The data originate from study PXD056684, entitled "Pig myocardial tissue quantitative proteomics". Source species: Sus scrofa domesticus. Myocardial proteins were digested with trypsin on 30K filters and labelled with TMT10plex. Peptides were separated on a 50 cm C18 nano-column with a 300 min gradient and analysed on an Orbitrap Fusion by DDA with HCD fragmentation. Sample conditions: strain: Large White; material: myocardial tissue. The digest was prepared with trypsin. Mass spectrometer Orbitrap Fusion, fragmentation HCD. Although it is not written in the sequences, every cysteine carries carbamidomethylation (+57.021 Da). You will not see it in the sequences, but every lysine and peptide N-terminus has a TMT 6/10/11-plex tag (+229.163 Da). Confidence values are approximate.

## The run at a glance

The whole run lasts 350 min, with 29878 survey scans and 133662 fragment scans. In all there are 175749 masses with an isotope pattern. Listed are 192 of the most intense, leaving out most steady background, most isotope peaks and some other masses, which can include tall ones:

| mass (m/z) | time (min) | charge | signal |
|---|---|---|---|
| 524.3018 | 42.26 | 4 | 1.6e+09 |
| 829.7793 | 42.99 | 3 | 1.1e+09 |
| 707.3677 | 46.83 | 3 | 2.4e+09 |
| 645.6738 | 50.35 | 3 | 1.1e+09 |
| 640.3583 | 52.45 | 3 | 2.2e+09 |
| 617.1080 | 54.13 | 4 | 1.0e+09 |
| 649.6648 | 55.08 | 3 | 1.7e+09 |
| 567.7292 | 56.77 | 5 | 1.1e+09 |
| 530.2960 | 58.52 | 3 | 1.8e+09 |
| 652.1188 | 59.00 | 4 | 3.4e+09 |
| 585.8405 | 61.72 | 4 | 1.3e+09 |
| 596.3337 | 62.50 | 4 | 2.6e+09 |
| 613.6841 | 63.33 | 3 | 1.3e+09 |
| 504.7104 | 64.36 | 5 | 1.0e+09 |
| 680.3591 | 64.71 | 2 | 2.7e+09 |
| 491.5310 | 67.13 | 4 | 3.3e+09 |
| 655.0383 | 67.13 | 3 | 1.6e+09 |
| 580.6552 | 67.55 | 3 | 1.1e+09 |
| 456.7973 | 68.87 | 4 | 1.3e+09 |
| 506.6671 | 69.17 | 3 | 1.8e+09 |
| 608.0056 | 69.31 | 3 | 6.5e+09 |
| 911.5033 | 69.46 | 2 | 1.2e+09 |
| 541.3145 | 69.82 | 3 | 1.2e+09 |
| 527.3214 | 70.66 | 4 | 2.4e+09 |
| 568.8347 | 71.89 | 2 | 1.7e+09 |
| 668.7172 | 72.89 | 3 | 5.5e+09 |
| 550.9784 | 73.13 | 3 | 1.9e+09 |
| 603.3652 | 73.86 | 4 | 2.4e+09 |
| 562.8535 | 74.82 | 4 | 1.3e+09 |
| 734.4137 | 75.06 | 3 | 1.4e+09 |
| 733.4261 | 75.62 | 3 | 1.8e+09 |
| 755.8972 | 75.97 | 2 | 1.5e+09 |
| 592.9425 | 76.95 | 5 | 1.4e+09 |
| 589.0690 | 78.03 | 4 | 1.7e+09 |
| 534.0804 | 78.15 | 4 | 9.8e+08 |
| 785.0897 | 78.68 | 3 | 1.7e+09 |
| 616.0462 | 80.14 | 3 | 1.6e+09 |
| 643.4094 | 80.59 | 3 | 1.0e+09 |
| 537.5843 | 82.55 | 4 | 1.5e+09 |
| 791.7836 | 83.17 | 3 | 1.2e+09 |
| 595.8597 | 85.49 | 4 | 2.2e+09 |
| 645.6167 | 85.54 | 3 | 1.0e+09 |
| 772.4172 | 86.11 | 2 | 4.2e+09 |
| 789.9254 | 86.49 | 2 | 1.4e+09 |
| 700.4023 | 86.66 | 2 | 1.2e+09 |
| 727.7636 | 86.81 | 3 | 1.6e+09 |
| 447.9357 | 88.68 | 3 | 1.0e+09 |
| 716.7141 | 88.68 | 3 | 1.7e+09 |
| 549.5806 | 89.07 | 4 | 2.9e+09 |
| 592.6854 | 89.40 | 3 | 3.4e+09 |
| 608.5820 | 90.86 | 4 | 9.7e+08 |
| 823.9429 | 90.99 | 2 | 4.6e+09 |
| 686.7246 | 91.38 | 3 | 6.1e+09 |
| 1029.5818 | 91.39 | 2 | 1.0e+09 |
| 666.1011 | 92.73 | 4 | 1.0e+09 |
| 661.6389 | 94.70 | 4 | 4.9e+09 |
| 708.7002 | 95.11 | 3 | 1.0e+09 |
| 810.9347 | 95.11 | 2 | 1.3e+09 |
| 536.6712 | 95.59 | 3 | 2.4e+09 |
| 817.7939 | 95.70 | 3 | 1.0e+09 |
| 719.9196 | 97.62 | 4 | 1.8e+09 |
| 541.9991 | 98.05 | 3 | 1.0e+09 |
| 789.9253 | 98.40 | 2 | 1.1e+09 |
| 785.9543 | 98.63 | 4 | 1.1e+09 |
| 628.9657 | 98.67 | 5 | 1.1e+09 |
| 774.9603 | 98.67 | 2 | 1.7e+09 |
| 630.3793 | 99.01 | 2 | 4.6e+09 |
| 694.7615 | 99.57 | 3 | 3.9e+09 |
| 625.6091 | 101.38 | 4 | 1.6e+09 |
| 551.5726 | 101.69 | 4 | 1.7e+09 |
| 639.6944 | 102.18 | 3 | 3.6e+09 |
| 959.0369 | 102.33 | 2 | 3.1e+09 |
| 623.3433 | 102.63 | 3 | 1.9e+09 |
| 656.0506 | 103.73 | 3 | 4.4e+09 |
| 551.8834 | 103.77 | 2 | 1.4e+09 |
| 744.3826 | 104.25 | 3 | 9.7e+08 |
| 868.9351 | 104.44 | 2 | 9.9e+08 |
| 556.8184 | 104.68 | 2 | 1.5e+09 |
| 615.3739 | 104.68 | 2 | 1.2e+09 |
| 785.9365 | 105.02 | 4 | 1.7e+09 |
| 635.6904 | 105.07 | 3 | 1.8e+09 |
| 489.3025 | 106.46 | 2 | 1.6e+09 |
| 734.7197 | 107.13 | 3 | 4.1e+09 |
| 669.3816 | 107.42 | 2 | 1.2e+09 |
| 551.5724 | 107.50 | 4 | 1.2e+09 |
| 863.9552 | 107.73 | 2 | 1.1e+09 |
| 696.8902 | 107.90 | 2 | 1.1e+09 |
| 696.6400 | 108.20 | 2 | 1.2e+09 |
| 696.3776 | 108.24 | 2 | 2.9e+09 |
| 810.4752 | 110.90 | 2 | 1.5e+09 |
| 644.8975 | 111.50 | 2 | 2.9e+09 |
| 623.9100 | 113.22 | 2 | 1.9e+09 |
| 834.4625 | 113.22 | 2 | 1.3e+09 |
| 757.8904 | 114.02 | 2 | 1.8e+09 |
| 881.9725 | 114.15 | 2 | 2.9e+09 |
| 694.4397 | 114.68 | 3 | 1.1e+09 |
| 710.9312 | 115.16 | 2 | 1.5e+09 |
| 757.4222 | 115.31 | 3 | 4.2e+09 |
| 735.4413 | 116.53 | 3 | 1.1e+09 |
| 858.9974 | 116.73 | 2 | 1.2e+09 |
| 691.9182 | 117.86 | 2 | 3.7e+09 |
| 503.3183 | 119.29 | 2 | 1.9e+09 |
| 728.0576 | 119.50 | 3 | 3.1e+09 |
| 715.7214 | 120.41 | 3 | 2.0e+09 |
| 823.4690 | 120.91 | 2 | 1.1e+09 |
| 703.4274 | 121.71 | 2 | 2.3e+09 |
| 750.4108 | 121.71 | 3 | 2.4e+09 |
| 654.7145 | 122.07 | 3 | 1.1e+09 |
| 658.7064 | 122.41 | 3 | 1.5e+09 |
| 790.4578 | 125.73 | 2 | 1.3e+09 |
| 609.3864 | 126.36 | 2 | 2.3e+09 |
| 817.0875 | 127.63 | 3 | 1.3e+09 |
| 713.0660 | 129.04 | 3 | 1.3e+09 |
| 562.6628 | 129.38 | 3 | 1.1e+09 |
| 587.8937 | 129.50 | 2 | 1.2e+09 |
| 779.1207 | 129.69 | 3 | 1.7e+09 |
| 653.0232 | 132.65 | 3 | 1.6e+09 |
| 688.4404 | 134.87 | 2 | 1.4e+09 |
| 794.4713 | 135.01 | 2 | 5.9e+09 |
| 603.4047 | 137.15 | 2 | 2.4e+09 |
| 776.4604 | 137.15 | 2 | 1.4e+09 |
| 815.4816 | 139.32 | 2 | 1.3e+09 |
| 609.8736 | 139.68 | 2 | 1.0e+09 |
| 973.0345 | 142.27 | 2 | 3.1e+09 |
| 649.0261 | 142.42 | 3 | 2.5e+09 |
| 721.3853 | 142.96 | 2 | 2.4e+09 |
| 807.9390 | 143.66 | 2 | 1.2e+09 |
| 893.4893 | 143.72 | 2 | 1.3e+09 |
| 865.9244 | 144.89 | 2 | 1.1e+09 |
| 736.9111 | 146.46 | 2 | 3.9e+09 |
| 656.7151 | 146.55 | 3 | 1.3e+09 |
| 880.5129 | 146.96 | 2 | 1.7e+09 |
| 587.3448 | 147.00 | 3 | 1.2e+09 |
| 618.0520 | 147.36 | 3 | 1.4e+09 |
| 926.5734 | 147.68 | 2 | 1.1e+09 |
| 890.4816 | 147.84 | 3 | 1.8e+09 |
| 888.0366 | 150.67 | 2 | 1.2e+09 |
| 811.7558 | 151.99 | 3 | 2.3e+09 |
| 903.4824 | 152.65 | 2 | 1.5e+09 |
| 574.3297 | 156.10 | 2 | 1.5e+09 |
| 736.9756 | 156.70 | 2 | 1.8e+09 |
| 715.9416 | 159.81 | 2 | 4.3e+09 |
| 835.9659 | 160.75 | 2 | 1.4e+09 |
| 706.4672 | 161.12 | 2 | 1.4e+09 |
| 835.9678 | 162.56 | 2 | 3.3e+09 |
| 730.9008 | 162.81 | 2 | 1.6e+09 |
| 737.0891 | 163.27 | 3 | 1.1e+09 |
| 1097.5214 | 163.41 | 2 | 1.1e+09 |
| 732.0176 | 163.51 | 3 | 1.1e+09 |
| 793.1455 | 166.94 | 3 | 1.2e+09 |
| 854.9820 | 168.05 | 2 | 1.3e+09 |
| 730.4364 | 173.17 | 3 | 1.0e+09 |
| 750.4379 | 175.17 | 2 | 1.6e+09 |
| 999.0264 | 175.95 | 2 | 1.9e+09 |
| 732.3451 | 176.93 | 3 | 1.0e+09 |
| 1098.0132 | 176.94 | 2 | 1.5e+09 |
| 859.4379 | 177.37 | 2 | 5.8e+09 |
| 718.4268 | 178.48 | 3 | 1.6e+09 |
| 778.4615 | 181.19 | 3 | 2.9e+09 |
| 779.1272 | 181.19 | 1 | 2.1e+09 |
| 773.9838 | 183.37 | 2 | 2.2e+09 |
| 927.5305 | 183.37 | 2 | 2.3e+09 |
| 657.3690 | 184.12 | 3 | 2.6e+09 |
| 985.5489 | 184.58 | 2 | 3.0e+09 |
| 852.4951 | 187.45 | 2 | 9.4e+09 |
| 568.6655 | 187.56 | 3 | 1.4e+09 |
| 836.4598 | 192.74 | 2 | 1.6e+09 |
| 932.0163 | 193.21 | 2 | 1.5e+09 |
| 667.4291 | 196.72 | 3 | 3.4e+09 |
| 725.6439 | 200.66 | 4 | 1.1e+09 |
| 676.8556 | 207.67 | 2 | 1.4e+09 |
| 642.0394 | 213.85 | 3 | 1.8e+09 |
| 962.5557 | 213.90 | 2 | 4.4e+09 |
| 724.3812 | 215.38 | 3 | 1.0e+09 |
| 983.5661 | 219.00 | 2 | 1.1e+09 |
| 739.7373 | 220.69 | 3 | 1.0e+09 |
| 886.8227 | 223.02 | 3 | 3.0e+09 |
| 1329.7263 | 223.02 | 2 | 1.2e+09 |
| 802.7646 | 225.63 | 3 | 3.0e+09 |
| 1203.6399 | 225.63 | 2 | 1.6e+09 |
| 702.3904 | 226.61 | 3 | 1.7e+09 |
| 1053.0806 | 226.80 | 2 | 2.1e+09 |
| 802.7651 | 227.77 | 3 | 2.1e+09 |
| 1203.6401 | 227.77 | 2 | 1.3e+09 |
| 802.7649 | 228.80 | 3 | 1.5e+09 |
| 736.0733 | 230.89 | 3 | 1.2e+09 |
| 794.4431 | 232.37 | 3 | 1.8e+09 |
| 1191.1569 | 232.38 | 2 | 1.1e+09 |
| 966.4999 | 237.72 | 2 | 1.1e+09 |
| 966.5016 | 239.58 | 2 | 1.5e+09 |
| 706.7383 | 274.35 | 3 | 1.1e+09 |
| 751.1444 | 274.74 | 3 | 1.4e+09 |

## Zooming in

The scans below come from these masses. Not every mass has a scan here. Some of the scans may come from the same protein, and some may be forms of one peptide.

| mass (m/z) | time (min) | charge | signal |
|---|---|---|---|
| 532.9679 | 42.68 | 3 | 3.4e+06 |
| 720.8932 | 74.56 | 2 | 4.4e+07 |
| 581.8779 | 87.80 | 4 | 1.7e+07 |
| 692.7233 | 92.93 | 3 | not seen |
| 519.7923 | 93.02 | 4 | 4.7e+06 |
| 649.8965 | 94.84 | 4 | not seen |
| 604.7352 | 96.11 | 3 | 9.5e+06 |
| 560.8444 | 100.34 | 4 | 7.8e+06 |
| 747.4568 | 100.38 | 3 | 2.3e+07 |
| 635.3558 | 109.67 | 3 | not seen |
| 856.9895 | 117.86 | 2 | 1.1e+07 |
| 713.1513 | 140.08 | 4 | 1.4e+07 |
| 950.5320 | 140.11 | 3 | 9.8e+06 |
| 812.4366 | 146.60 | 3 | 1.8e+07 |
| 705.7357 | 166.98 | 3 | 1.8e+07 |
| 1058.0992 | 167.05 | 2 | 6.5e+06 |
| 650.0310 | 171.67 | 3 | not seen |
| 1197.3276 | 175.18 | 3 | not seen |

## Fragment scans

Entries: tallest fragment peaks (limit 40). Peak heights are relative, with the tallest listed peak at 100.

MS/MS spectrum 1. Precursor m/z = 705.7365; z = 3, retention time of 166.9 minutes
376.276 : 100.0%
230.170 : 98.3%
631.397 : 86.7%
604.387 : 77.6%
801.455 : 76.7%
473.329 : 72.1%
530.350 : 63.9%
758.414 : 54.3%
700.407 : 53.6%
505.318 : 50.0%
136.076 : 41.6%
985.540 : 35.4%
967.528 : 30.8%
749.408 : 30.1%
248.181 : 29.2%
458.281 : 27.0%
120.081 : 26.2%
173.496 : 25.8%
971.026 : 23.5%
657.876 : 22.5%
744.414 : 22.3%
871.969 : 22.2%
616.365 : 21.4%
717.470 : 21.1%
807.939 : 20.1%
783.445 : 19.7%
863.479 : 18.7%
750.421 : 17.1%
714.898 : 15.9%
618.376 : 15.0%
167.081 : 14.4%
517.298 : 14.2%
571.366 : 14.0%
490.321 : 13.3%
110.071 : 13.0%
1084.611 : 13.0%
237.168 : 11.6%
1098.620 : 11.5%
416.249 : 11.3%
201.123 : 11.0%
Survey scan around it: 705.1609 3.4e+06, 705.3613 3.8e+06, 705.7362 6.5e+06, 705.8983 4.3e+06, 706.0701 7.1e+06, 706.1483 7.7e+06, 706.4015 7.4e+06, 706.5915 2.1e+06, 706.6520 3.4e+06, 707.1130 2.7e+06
Marked peaks:
m/z 376.276: y1 +K
m/z 473.329: y2 +P
m/z 237.168: y2(2+)
m/z 530.350: y3 +G
m/z 631.397: y4 +T
m/z 657.876: y11(2+)
m/z 458.281: b2 +LD
m/z 571.366: b3 +I
m/z 700.407: b4 +E
m/z 801.455: b5 +T
m/z 985.540: b7 +PS
m/z 1098.620: b8 +L
m/z 783.445: b5-H2O
m/z 967.528: b7-H2O
m/z 201.123: internal-SL
m/z 230.170: whole tag
Top candidate: LDIETPSLEGTVTGPK 0.99

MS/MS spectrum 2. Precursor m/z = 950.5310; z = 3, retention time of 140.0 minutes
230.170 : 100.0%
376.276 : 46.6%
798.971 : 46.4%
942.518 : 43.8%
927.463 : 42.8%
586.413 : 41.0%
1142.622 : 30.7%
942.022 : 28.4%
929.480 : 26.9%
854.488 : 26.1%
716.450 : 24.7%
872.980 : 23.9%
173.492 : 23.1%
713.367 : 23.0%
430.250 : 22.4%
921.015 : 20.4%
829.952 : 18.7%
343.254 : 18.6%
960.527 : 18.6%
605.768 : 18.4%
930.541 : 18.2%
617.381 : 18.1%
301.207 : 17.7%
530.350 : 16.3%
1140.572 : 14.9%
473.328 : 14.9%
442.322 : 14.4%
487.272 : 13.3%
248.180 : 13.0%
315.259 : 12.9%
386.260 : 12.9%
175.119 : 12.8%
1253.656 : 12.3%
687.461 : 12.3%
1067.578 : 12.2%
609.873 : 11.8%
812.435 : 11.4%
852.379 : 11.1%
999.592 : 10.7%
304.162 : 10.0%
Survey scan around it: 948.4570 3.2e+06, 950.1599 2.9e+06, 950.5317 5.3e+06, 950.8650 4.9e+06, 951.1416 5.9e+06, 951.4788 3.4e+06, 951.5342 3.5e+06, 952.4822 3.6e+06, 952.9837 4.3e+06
Marked peaks:
m/z 376.276: y1 +K
m/z 473.328: y2 +P
m/z 530.350: y3 +G
m/z 617.381: y4 +S
m/z 716.450: y5 +V
m/z 930.541: y7 +VD
m/z 1142.622: y9 +PD
m/z 798.971: y11(2+) +PK
m/z 301.207: b1 +A
m/z 430.250: b2 +E
m/z 487.272: b3 +G
m/z 713.367: b5 +PE
m/z 812.435: b6 +V
m/z 927.463: b7 +D
m/z 1140.572: b9 +VN
m/z 1253.656: b10 +L
m/z 854.488: b12(2+) +PK
m/z 960.527: b14(2+) +PD
m/z 1067.578: b16(2+) +VD
m/z 230.170: whole tag
Top candidate: AEGPEVDVNLPKPDVDVSGPK 0.99

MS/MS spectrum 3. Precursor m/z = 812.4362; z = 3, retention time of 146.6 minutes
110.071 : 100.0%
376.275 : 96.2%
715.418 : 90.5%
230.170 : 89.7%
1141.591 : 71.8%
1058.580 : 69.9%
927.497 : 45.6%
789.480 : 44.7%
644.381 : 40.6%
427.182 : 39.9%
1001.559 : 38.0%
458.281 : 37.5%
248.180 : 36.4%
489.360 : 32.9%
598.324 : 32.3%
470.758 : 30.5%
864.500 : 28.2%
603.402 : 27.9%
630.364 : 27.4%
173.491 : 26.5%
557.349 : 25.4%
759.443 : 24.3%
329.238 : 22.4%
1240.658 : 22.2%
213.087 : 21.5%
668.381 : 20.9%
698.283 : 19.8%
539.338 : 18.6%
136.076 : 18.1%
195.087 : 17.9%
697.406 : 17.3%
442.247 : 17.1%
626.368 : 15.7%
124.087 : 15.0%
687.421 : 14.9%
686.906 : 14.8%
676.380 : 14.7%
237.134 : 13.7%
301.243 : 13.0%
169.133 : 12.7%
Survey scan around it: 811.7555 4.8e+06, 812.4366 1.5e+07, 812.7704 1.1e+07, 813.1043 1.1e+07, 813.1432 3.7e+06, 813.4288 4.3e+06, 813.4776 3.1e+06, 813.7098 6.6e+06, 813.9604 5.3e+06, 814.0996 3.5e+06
Marked peaks:
m/z 376.275: y1 +K
m/z 489.360: y2 +L
m/z 603.402: y3 +N
m/z 789.480: y4 +W
m/z 1001.559: y6 +PD
m/z 1058.580: y7 +G
m/z 598.324: y8(2+) +H
m/z 329.238: b1 +V
m/z 458.281: b2 +E
m/z 557.349: b3 +V
m/z 644.381: b4 +S
m/z 715.418: b5 +A
m/z 927.497: b7 +PD
m/z 1141.591: b9 +VD
m/z 1240.658: b10 +V
m/z 539.338: b3-H2O
m/z 626.368: b4-H2O
m/z 697.406: b5-H2O
m/z 301.243: a1
m/z 687.421: a5
m/z 195.087: internal-HG
m/z 213.087: internal-PD
m/z 237.134: internal-VH
m/z 427.182: internal-PDVD
m/z 110.071: immonium H
m/z 230.170: whole tag
Top candidate: VEVSAPDVDVHGPDWNLK 0.99

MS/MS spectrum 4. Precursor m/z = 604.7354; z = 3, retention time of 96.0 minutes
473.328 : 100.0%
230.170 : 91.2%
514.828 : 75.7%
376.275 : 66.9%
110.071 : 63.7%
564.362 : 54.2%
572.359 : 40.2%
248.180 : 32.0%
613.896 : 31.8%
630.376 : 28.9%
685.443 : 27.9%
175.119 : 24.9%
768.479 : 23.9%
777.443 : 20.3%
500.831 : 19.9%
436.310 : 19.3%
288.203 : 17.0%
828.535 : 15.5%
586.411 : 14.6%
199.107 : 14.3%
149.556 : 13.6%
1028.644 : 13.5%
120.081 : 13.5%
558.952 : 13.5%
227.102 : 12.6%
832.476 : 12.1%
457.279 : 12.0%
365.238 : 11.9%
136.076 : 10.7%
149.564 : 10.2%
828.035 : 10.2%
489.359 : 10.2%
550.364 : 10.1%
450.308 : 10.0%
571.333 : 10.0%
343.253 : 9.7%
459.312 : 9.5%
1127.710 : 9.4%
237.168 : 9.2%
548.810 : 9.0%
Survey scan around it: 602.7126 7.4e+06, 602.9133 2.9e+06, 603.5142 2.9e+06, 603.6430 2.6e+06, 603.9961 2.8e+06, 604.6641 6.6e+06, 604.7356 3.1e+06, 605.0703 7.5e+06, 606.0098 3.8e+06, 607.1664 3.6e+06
Marked peaks:
m/z 376.275: y1 +K
m/z 473.328: y2 +P
m/z 237.168: y2(2+)
m/z 586.411: y3 +L
m/z 450.308: b5(2+)
m/z 1028.644: b6 +E
m/z 514.828: b6(2+)
m/z 1127.710: b7 +V
m/z 564.362: b7(2+)
m/z 613.896: b8(2+) +V
m/z 230.170: whole tag
Top candidate: VKGGVEVVLPK 0.99

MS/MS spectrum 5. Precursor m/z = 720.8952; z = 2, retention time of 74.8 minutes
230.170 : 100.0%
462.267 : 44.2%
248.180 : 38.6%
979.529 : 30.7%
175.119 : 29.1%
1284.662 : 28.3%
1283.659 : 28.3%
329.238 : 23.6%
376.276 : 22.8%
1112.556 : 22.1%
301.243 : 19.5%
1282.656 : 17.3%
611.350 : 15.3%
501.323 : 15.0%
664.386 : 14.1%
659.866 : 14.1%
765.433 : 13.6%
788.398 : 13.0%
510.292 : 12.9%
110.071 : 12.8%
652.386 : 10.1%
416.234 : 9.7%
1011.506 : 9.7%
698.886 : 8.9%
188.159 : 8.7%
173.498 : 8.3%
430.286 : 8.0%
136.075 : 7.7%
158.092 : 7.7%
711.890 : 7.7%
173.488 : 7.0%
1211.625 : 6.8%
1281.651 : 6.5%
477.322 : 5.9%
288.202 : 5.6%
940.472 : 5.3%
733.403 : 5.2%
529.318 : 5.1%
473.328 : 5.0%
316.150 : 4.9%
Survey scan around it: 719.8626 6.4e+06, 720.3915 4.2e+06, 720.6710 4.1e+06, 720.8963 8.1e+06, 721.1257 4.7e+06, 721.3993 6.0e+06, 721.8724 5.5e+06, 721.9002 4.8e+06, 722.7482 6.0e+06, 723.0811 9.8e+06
Marked peaks:
m/z 175.119: y1 +R
m/z 462.267: y4 +VTS
m/z 940.472: y8
m/z 1011.506: y9 +A
m/z 1112.556: y10 +T
m/z 329.238: b1 +V
m/z 430.286: b2 +T
m/z 501.323: b3 +A
m/z 664.386: b4 +Y
m/z 765.433: b5 +T
m/z 979.529: b7 +VD
m/z 158.092: y1-NH3
m/z 301.243: a1
m/z 473.328: a3
m/z 711.890: p-H2O(2+)
m/z 316.150: internal-TVD
m/z 136.075: immonium Y
m/z 230.170: whole tag
Top candidate: VTAYTVDVTSR 0.99

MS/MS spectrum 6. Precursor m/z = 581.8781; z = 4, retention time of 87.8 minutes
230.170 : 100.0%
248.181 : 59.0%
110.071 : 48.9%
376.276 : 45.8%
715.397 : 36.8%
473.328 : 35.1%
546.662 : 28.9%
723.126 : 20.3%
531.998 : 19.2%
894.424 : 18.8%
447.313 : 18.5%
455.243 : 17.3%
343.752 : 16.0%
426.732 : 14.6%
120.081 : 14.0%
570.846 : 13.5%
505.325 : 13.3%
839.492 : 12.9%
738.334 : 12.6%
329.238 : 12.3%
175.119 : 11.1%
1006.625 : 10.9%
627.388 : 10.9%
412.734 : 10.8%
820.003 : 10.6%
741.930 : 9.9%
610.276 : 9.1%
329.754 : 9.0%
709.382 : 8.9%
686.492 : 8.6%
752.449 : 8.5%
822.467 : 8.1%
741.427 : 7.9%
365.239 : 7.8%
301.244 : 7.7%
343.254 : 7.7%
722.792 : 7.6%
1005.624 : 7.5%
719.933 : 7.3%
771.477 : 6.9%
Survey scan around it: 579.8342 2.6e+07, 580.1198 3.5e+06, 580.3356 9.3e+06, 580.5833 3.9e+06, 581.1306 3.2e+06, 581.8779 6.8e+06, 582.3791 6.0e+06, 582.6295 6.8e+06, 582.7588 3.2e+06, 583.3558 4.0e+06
Marked peaks:
m/z 376.276: y1 +K
m/z 473.328: y2 +P
m/z 771.477: y9(2+)
m/z 820.003: y10(2+) +P
m/z 329.238: b1 +V
m/z 686.492: b2 +K
m/z 343.752: b2(2+)
m/z 505.325: b5(2+) +PPE
m/z 570.846: b6(2+) +M
m/z 627.388: b7(2+) +I
m/z 301.244: a1
m/z 230.170: whole tag
Top candidate: VKPPEMIIQKPK 0.99

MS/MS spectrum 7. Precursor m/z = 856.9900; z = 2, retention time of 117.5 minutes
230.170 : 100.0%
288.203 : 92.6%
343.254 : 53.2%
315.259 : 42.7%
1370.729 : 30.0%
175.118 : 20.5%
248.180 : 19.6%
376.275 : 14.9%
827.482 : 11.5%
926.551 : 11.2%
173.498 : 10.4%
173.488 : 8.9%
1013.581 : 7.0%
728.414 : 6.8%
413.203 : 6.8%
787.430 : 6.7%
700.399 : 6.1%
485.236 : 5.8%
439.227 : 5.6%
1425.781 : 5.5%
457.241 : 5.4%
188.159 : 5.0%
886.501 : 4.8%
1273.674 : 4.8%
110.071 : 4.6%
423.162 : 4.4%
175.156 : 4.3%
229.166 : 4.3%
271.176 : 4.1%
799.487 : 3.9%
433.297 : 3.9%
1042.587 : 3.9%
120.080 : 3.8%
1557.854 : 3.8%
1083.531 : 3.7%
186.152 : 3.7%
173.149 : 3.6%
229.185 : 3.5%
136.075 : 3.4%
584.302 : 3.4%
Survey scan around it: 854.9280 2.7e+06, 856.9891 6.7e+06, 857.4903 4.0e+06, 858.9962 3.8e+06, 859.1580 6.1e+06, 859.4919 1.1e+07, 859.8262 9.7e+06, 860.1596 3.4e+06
Marked peaks:
m/z 175.118: y1 +R
m/z 288.203: y2 +I
m/z 700.399: y6
m/z 787.430: y7 +S
m/z 886.501: y8 +V
m/z 1042.587: y10 +GV
m/z 1273.674: y13 +SGS
m/z 1370.729: y14 +P
m/z 343.254: b1 +L
m/z 728.414: b6
m/z 827.482: b7 +V
m/z 926.551: b8 +V
m/z 1013.581: b9 +S
m/z 1425.781: b13
m/z 271.176: y2-NH3
m/z 315.259: a1
m/z 799.487: a7
m/z 413.203: internal-PTVD
m/z 485.236: internal-PSGSGV
m/z 230.170: whole tag
Top candidate: LPSGSGVVSPTVDIR 0.99

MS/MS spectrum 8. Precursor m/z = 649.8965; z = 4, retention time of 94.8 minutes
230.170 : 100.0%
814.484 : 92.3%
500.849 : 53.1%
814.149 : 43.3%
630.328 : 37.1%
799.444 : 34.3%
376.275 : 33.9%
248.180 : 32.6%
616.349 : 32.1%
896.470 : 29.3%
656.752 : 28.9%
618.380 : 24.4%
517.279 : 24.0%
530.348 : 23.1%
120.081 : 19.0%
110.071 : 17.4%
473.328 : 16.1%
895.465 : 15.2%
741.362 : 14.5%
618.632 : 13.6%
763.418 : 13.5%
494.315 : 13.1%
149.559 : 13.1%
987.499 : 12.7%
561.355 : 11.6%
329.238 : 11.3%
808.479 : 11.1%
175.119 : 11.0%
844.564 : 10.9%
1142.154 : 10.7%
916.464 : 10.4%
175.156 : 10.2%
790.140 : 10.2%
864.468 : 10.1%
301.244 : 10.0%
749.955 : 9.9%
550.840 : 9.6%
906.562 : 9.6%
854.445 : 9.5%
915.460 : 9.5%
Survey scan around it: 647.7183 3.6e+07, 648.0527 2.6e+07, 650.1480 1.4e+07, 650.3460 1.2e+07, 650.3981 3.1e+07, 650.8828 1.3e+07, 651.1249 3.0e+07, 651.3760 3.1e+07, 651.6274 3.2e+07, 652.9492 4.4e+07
Marked peaks:
m/z 376.275: y1 +K
m/z 473.328: y2 +P
m/z 530.348: y3 +G
m/z 500.849: y5(2+) +LK
m/z 329.238: b1 +V
m/z 630.328: b4 +EGD
m/z 550.840: b6(2+) +LK
m/z 301.244: a1
m/z 230.170: whole tag
Top candidate: VEGDLKGPEVNLKGPK 0.90

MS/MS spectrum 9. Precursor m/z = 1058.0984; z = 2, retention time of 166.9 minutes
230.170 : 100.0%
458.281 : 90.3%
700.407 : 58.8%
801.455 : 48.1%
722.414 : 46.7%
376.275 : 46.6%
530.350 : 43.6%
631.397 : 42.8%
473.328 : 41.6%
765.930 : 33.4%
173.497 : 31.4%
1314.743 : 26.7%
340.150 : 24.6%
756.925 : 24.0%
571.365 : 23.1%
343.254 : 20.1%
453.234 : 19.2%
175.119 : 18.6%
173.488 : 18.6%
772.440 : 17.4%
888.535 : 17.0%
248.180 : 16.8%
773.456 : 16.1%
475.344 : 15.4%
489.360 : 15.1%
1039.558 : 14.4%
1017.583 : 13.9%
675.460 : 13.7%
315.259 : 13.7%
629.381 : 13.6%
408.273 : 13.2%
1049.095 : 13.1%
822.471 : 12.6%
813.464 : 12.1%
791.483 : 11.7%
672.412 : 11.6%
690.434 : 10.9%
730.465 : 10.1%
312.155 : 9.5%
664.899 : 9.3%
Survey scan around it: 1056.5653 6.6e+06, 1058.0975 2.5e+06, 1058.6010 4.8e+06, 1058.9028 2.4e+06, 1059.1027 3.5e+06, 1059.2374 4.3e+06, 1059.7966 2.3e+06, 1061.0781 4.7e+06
The same neutral mass as scan 1, at another charge and at about the same time. Recurring here: scan 1's b2, b3, b4, b5, y1, y2, y3 and y4.
Marked peaks:
m/z 376.275: y1 +K
m/z 473.328: y2 +P
m/z 530.350: y3 +G
m/z 631.397: y4 +T
m/z 730.465: y5 +V
m/z 888.535: y7 +GT
m/z 1017.583: y8 +E
m/z 1314.743: y11 +PSL
m/z 343.254: b1 +L
m/z 458.281: b2 +D
m/z 571.365: b3 +I
m/z 700.407: b4 +E
m/z 801.455: b5 +T
m/z 315.259: a1
m/z 672.412: a4
m/z 773.456: a5
m/z 1049.095: p-H2O(2+)
m/z 230.170: whole tag
Top candidate: LDIETPSLEGTVTGPK 0.99

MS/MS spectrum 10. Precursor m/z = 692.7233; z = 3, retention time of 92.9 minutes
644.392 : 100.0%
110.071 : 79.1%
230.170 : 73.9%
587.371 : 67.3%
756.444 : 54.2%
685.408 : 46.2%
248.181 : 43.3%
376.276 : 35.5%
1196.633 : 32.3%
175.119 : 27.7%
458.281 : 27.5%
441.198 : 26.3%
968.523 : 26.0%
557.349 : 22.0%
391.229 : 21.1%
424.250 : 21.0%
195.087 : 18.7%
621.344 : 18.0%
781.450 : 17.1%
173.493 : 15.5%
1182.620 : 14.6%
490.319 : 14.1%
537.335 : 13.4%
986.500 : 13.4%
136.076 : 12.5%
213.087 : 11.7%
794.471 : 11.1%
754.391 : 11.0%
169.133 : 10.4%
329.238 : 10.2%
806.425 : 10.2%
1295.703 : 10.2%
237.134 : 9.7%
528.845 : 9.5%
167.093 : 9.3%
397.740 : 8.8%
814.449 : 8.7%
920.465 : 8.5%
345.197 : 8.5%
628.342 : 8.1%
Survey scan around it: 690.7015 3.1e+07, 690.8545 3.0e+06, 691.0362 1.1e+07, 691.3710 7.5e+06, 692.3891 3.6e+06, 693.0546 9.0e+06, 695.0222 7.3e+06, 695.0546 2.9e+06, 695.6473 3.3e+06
Marked peaks:
m/z 376.276: y1 +K
m/z 490.319: y3 +GG
m/z 587.371: y4 +P
m/z 644.392: y5 +G
m/z 781.450: y6 +H
m/z 391.229: y6(2+)
m/z 329.238: b1 +V
m/z 458.281: b2 +E
m/z 557.349: b3 +V
m/z 685.408: b4 +Q
m/z 756.444: b5 +A
m/z 968.523: b7 +PD
m/z 1196.633: b9 +ID
m/z 1295.703: b10 +V
m/z 167.093: internal-HG-CO
m/z 195.087: internal-HG
m/z 213.087: internal-PD
m/z 237.134: internal-VH
m/z 441.198: internal-PDID
m/z 110.071: immonium H
m/z 230.170: whole tag
Top candidate: VEVQAPDIDVHGPGGK 0.99
Likely also present: GHLLSGVPVGDQNLAGGVR, 3+, precursor 692.39. Ions: y1 175.119, b2 424.250, b3 537.335, b6 794.471, y8 814.449, y10 986.500, y12 1182.620

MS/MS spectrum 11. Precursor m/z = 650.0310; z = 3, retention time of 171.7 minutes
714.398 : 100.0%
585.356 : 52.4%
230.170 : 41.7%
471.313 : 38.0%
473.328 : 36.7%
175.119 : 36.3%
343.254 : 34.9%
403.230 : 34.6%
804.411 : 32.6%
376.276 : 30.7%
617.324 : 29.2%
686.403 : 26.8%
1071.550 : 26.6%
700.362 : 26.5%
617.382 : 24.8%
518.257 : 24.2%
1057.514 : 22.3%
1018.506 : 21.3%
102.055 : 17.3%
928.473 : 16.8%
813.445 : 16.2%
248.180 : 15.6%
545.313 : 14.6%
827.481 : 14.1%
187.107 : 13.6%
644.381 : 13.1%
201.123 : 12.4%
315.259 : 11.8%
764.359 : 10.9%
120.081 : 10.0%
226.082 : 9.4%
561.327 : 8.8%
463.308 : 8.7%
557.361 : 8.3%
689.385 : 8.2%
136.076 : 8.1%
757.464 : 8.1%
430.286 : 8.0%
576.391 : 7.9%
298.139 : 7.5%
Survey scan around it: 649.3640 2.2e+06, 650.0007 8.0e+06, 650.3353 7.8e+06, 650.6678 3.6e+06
Marked peaks:
m/z 376.276: y1 +K
m/z 473.328: y2 +P
m/z 617.382: y4 +GS
m/z 343.254: b1 +I
m/z 430.286: b2 +S
m/z 561.327: b3 +M
m/z 689.385: b4 +Q
m/z 804.411: b5 +D
m/z 1018.506: b7 +VD
m/z 315.259: a1
m/z 230.170: whole tag
Top candidate: ISMQDVDLSLGSPK 0.99
Likely also present: LQNEIEDLM(ox)VDVER, 3+, precursor 650.00. Ions: y1 175.119, y3 403.230, b2 471.313, y4 518.257, b3 585.356, y5 617.324, b4 714.398, y6 764.359, b5 827.481, b7 1071.550

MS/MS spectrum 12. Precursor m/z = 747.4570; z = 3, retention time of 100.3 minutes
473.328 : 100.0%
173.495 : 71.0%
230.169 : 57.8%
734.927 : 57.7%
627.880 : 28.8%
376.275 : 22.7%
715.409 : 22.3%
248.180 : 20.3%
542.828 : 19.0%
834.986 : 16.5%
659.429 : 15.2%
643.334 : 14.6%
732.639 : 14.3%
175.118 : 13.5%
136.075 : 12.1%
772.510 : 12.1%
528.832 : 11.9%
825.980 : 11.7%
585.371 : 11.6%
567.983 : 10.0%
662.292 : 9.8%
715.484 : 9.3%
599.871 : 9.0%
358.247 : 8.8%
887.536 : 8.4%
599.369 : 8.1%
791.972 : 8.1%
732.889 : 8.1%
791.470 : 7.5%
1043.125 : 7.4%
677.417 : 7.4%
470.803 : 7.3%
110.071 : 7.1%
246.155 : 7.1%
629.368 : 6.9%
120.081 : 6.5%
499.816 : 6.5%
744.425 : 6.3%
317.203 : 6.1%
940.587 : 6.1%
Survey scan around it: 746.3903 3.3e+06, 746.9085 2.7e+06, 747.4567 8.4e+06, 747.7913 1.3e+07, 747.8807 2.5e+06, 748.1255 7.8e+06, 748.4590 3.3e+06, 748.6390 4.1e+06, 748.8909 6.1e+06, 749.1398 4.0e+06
Marked peaks:
m/z 376.275: y1 +K
m/z 473.328: y2 +P
m/z 659.429: y4 +SV
m/z 772.510: y5 +I
m/z 887.536: y6 +D
m/z 715.484: b3 +GAK
m/z 358.247: b3(2+)
m/z 940.587: b5 +PQ
m/z 470.803: b5(2+)
m/z 542.828: b7(2+) +GS
m/z 599.369: b8(2+) +L
m/z 627.880: b9(2+) +G
m/z 677.417: b10(2+) +V
m/z 734.927: b11(2+) +D
m/z 791.470: b12(2+) +I
m/z 834.986: b13(2+) +S
m/z 825.980: b13-H2O(2+)
m/z 230.169: whole tag
m/z 599.871: b8(2+) 13C
m/z 791.972: b12(2+) 13C
Top candidate: GAKPQGSLGVDISVPK 0.99

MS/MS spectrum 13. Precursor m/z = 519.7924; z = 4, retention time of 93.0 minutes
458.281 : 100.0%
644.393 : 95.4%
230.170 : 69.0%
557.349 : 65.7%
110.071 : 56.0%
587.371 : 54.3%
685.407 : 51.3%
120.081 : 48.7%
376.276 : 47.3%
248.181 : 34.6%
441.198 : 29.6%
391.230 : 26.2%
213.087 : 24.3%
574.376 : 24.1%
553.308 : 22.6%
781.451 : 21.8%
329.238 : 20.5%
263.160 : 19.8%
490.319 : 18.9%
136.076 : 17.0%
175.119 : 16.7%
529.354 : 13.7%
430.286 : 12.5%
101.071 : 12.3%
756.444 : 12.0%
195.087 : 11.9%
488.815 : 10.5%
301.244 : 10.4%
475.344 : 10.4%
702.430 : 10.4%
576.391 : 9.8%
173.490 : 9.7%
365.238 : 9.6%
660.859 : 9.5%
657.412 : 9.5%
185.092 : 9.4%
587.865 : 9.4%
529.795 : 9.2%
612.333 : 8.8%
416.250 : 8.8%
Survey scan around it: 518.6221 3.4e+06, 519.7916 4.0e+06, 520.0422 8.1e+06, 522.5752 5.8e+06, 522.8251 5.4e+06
The same neutral mass as scan 10, in a different charge state and at about the same time. The peaks in common include that scan's b4, b5, y1, y3, y4, y5, y6 and y6(2+).
Marked peaks:
m/z 376.276: y1 +K
m/z 490.319: y3 +GG
m/z 587.371: y4 +P
m/z 644.393: y5 +G
m/z 781.451: y6 +H
m/z 391.230: y6(2+)
m/z 612.333: y10(2+)
m/z 660.859: y11(2+) +P
m/z 329.238: b1 +V
m/z 458.281: b2 +E
m/z 557.349: b3 +V
m/z 685.407: b4 +Q
m/z 756.444: b5 +A
m/z 301.244: a1
m/z 430.286: a2
m/z 529.354: a3
m/z 657.412: a4
m/z 185.092: internal-PD-CO
m/z 195.087: internal-HG
m/z 213.087: internal-PD
m/z 441.198: internal-PDID
m/z 101.071: immonium Q
m/z 110.071: immonium H
m/z 230.170: whole tag
Top candidate: VEVQAPDIDVHGPGGK 0.99

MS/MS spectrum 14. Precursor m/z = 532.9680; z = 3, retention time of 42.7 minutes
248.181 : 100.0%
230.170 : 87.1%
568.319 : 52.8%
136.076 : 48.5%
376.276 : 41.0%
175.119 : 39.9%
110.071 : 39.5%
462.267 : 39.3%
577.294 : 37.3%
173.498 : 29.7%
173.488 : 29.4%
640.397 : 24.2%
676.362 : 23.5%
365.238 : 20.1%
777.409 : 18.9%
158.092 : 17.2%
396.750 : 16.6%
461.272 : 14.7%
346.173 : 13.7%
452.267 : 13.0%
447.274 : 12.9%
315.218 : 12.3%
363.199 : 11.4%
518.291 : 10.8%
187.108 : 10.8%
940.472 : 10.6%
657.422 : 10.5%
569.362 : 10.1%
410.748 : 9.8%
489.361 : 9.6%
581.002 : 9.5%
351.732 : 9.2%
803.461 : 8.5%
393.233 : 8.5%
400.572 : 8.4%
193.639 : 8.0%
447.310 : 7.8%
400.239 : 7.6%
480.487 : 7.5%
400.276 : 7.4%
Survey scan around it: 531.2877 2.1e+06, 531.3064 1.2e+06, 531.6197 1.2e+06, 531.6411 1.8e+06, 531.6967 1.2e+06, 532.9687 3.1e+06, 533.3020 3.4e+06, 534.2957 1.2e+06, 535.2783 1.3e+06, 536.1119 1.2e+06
Relative to scan 5, this peptide measures about 156.11 Da heavier. The peaks in common include scan 5's y1, y4 and y8. Shifted by that mass: that scan's b3 to 657.422 (b4 here).
Marked peaks:
m/z 175.119: y1 +R
m/z 363.199: y3 +TS
m/z 462.267: y4 +V
m/z 577.294: y5 +D
m/z 676.362: y6 +V
m/z 777.409: y7 +T
m/z 940.472: y8 +Y
m/z 193.639: b1(2+) +R
m/z 657.422: b4 +VTA
m/z 410.748: b5(2+) +Y
m/z 461.272: b6(2+) +T
m/z 568.319: b8(2+) +VD
m/z 158.092: y1-NH3
m/z 346.173: y3-NH3
m/z 569.362: b3-NH3
m/z 640.397: b4-NH3
m/z 803.461: b5-NH3
m/z 452.267: b6-H2O(2+)
m/z 136.076: immonium Y
m/z 230.170: whole tag
Top candidate: RVTAYTVDVTSR 0.99

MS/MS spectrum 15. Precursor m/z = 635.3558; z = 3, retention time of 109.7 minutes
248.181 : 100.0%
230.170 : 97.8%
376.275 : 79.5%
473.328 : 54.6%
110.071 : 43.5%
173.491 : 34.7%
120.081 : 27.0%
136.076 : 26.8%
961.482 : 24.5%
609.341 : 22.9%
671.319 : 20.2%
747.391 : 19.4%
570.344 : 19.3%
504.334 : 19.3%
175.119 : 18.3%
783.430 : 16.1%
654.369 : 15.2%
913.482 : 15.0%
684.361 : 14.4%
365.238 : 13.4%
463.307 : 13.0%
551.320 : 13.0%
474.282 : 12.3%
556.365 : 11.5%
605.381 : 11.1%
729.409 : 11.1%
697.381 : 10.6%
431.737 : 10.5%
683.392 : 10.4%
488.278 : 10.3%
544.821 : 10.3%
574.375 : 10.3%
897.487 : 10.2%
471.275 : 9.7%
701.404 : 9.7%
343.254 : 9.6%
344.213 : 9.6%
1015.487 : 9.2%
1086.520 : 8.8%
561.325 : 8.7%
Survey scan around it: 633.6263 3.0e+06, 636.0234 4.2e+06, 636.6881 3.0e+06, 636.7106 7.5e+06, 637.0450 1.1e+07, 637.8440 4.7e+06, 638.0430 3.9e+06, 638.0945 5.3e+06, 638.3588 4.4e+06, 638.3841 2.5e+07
Marked peaks:
m/z 376.275: y1 +K
m/z 473.328: y2 +P
m/z 574.375: y3 +T
m/z 343.254: b1 +I
m/z 561.325: b3 +AM(ox)
m/z 747.391: b5 +AD
m/z 961.482: b7 +VD
m/z 556.365: y3-H2O
m/z 683.392: b5-CH4SO
m/z 897.487: b7-CH4SO
m/z 230.170: whole tag
Top candidate: IAM(ox)ADVDLNAATPK 0.99

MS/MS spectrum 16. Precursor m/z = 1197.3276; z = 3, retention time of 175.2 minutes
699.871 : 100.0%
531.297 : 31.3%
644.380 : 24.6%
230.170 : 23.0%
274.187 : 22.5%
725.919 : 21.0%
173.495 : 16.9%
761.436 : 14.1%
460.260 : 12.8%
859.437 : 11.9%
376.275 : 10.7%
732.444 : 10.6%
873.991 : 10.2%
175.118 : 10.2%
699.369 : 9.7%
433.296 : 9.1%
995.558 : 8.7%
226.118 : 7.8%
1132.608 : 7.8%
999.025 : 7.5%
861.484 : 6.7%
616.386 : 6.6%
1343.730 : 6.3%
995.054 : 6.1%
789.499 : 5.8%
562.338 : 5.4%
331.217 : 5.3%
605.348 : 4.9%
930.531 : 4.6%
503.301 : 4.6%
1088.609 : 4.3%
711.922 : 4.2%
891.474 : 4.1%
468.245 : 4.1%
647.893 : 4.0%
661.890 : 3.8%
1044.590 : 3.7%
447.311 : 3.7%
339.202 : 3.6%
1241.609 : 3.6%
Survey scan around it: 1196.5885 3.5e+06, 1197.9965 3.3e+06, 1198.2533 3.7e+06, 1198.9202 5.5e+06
Marked peaks:
m/z 376.275: y1 +K
m/z 433.296: y2 +G
m/z 562.338: y3 +E
m/z 732.444: y5 +GL
m/z 861.484: y6 +E
m/z 1088.609: y8 +NI
m/z 1343.730: y11 +PSA
m/z 605.348: b11(2+)
m/z 661.890: b12(2+) +I
m/z 725.919: b13(2+) +Q
m/z 761.436: b14(2+) +A
m/z 873.991: b16(2+) +PQ
m/z 930.531: b17(2+) +L
m/z 995.054: b18(2+) +E
m/z 1044.590: b19(2+) +V
m/z 699.369: y12-NH3(2+)
m/z 339.202: internal-PQL
m/z 468.245: internal-PQLE
m/z 230.170: whole tag
m/z 699.871: y12-NH3(2+) 13C
m/z 995.558: b18(2+) 13C
Top candidate: GGRPGLTIGGNIQAPQLEVSAPSANIEGLEGK via the M+1 peak 0.90

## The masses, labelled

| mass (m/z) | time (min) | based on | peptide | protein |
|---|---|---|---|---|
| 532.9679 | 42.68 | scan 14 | RVTAYTVDVTSR | AHNAK |
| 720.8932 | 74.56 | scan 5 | VTAYTVDVTSR | AHNAK |
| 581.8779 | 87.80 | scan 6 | VKPPEMIIQKPK | AHNAK |
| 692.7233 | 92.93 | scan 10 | VEVQAPDIDVHGPGGK | a variant or close relative of AHNAK |
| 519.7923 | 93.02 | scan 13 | VEVQAPDIDVHGPGGK | a variant or close relative of AHNAK |
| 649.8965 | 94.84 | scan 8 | VEGDLKGPEVNLKGPK | a variant or close relative of AHNAK |
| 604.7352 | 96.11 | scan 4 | VKGGVEVVLPK | AHNAK |
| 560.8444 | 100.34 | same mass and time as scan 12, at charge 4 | GAKPQGSLGVDISVPK | AHNAK |
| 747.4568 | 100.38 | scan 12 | GAKPQGSLGVDISVPK | AHNAK |
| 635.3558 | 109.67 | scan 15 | IAM(ox)ADVDLNAATPK | AHNAK |
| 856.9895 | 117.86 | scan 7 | LPSGSGVVSPTVDIR | AHNAK |
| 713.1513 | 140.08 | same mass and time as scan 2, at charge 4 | AEGPEVDVNLPKPDVDVSGPK | a variant or close relative of AHNAK |
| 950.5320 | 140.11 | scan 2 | AEGPEVDVNLPKPDVDVSGPK | a variant or close relative of AHNAK |
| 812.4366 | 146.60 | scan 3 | VEVSAPDVDVHGPDWNLK | AHNAK |
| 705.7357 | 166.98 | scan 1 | LDIETPSLEGTVTGPK | AHNAK |
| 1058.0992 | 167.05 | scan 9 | LDIETPSLEGTVTGPK | AHNAK |
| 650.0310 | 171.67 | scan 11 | ISMQDVDLSLGSPK | AHNAK |
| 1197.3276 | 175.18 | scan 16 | GGRPGLTIGGNIQAPQLEVSAPSANIEGLEGK via the M+1 peak | a variant or close relative of AHNAK |

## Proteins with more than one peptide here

- Scans 1, 2, 3, 4, 5, 6, 7, 8, 9, 10, 11, 12, 13, 14, 15 and 16: 14 peptides of AHNAK nucleoprotein (AHNAK, A0ABB5UP96) or of its close relatives.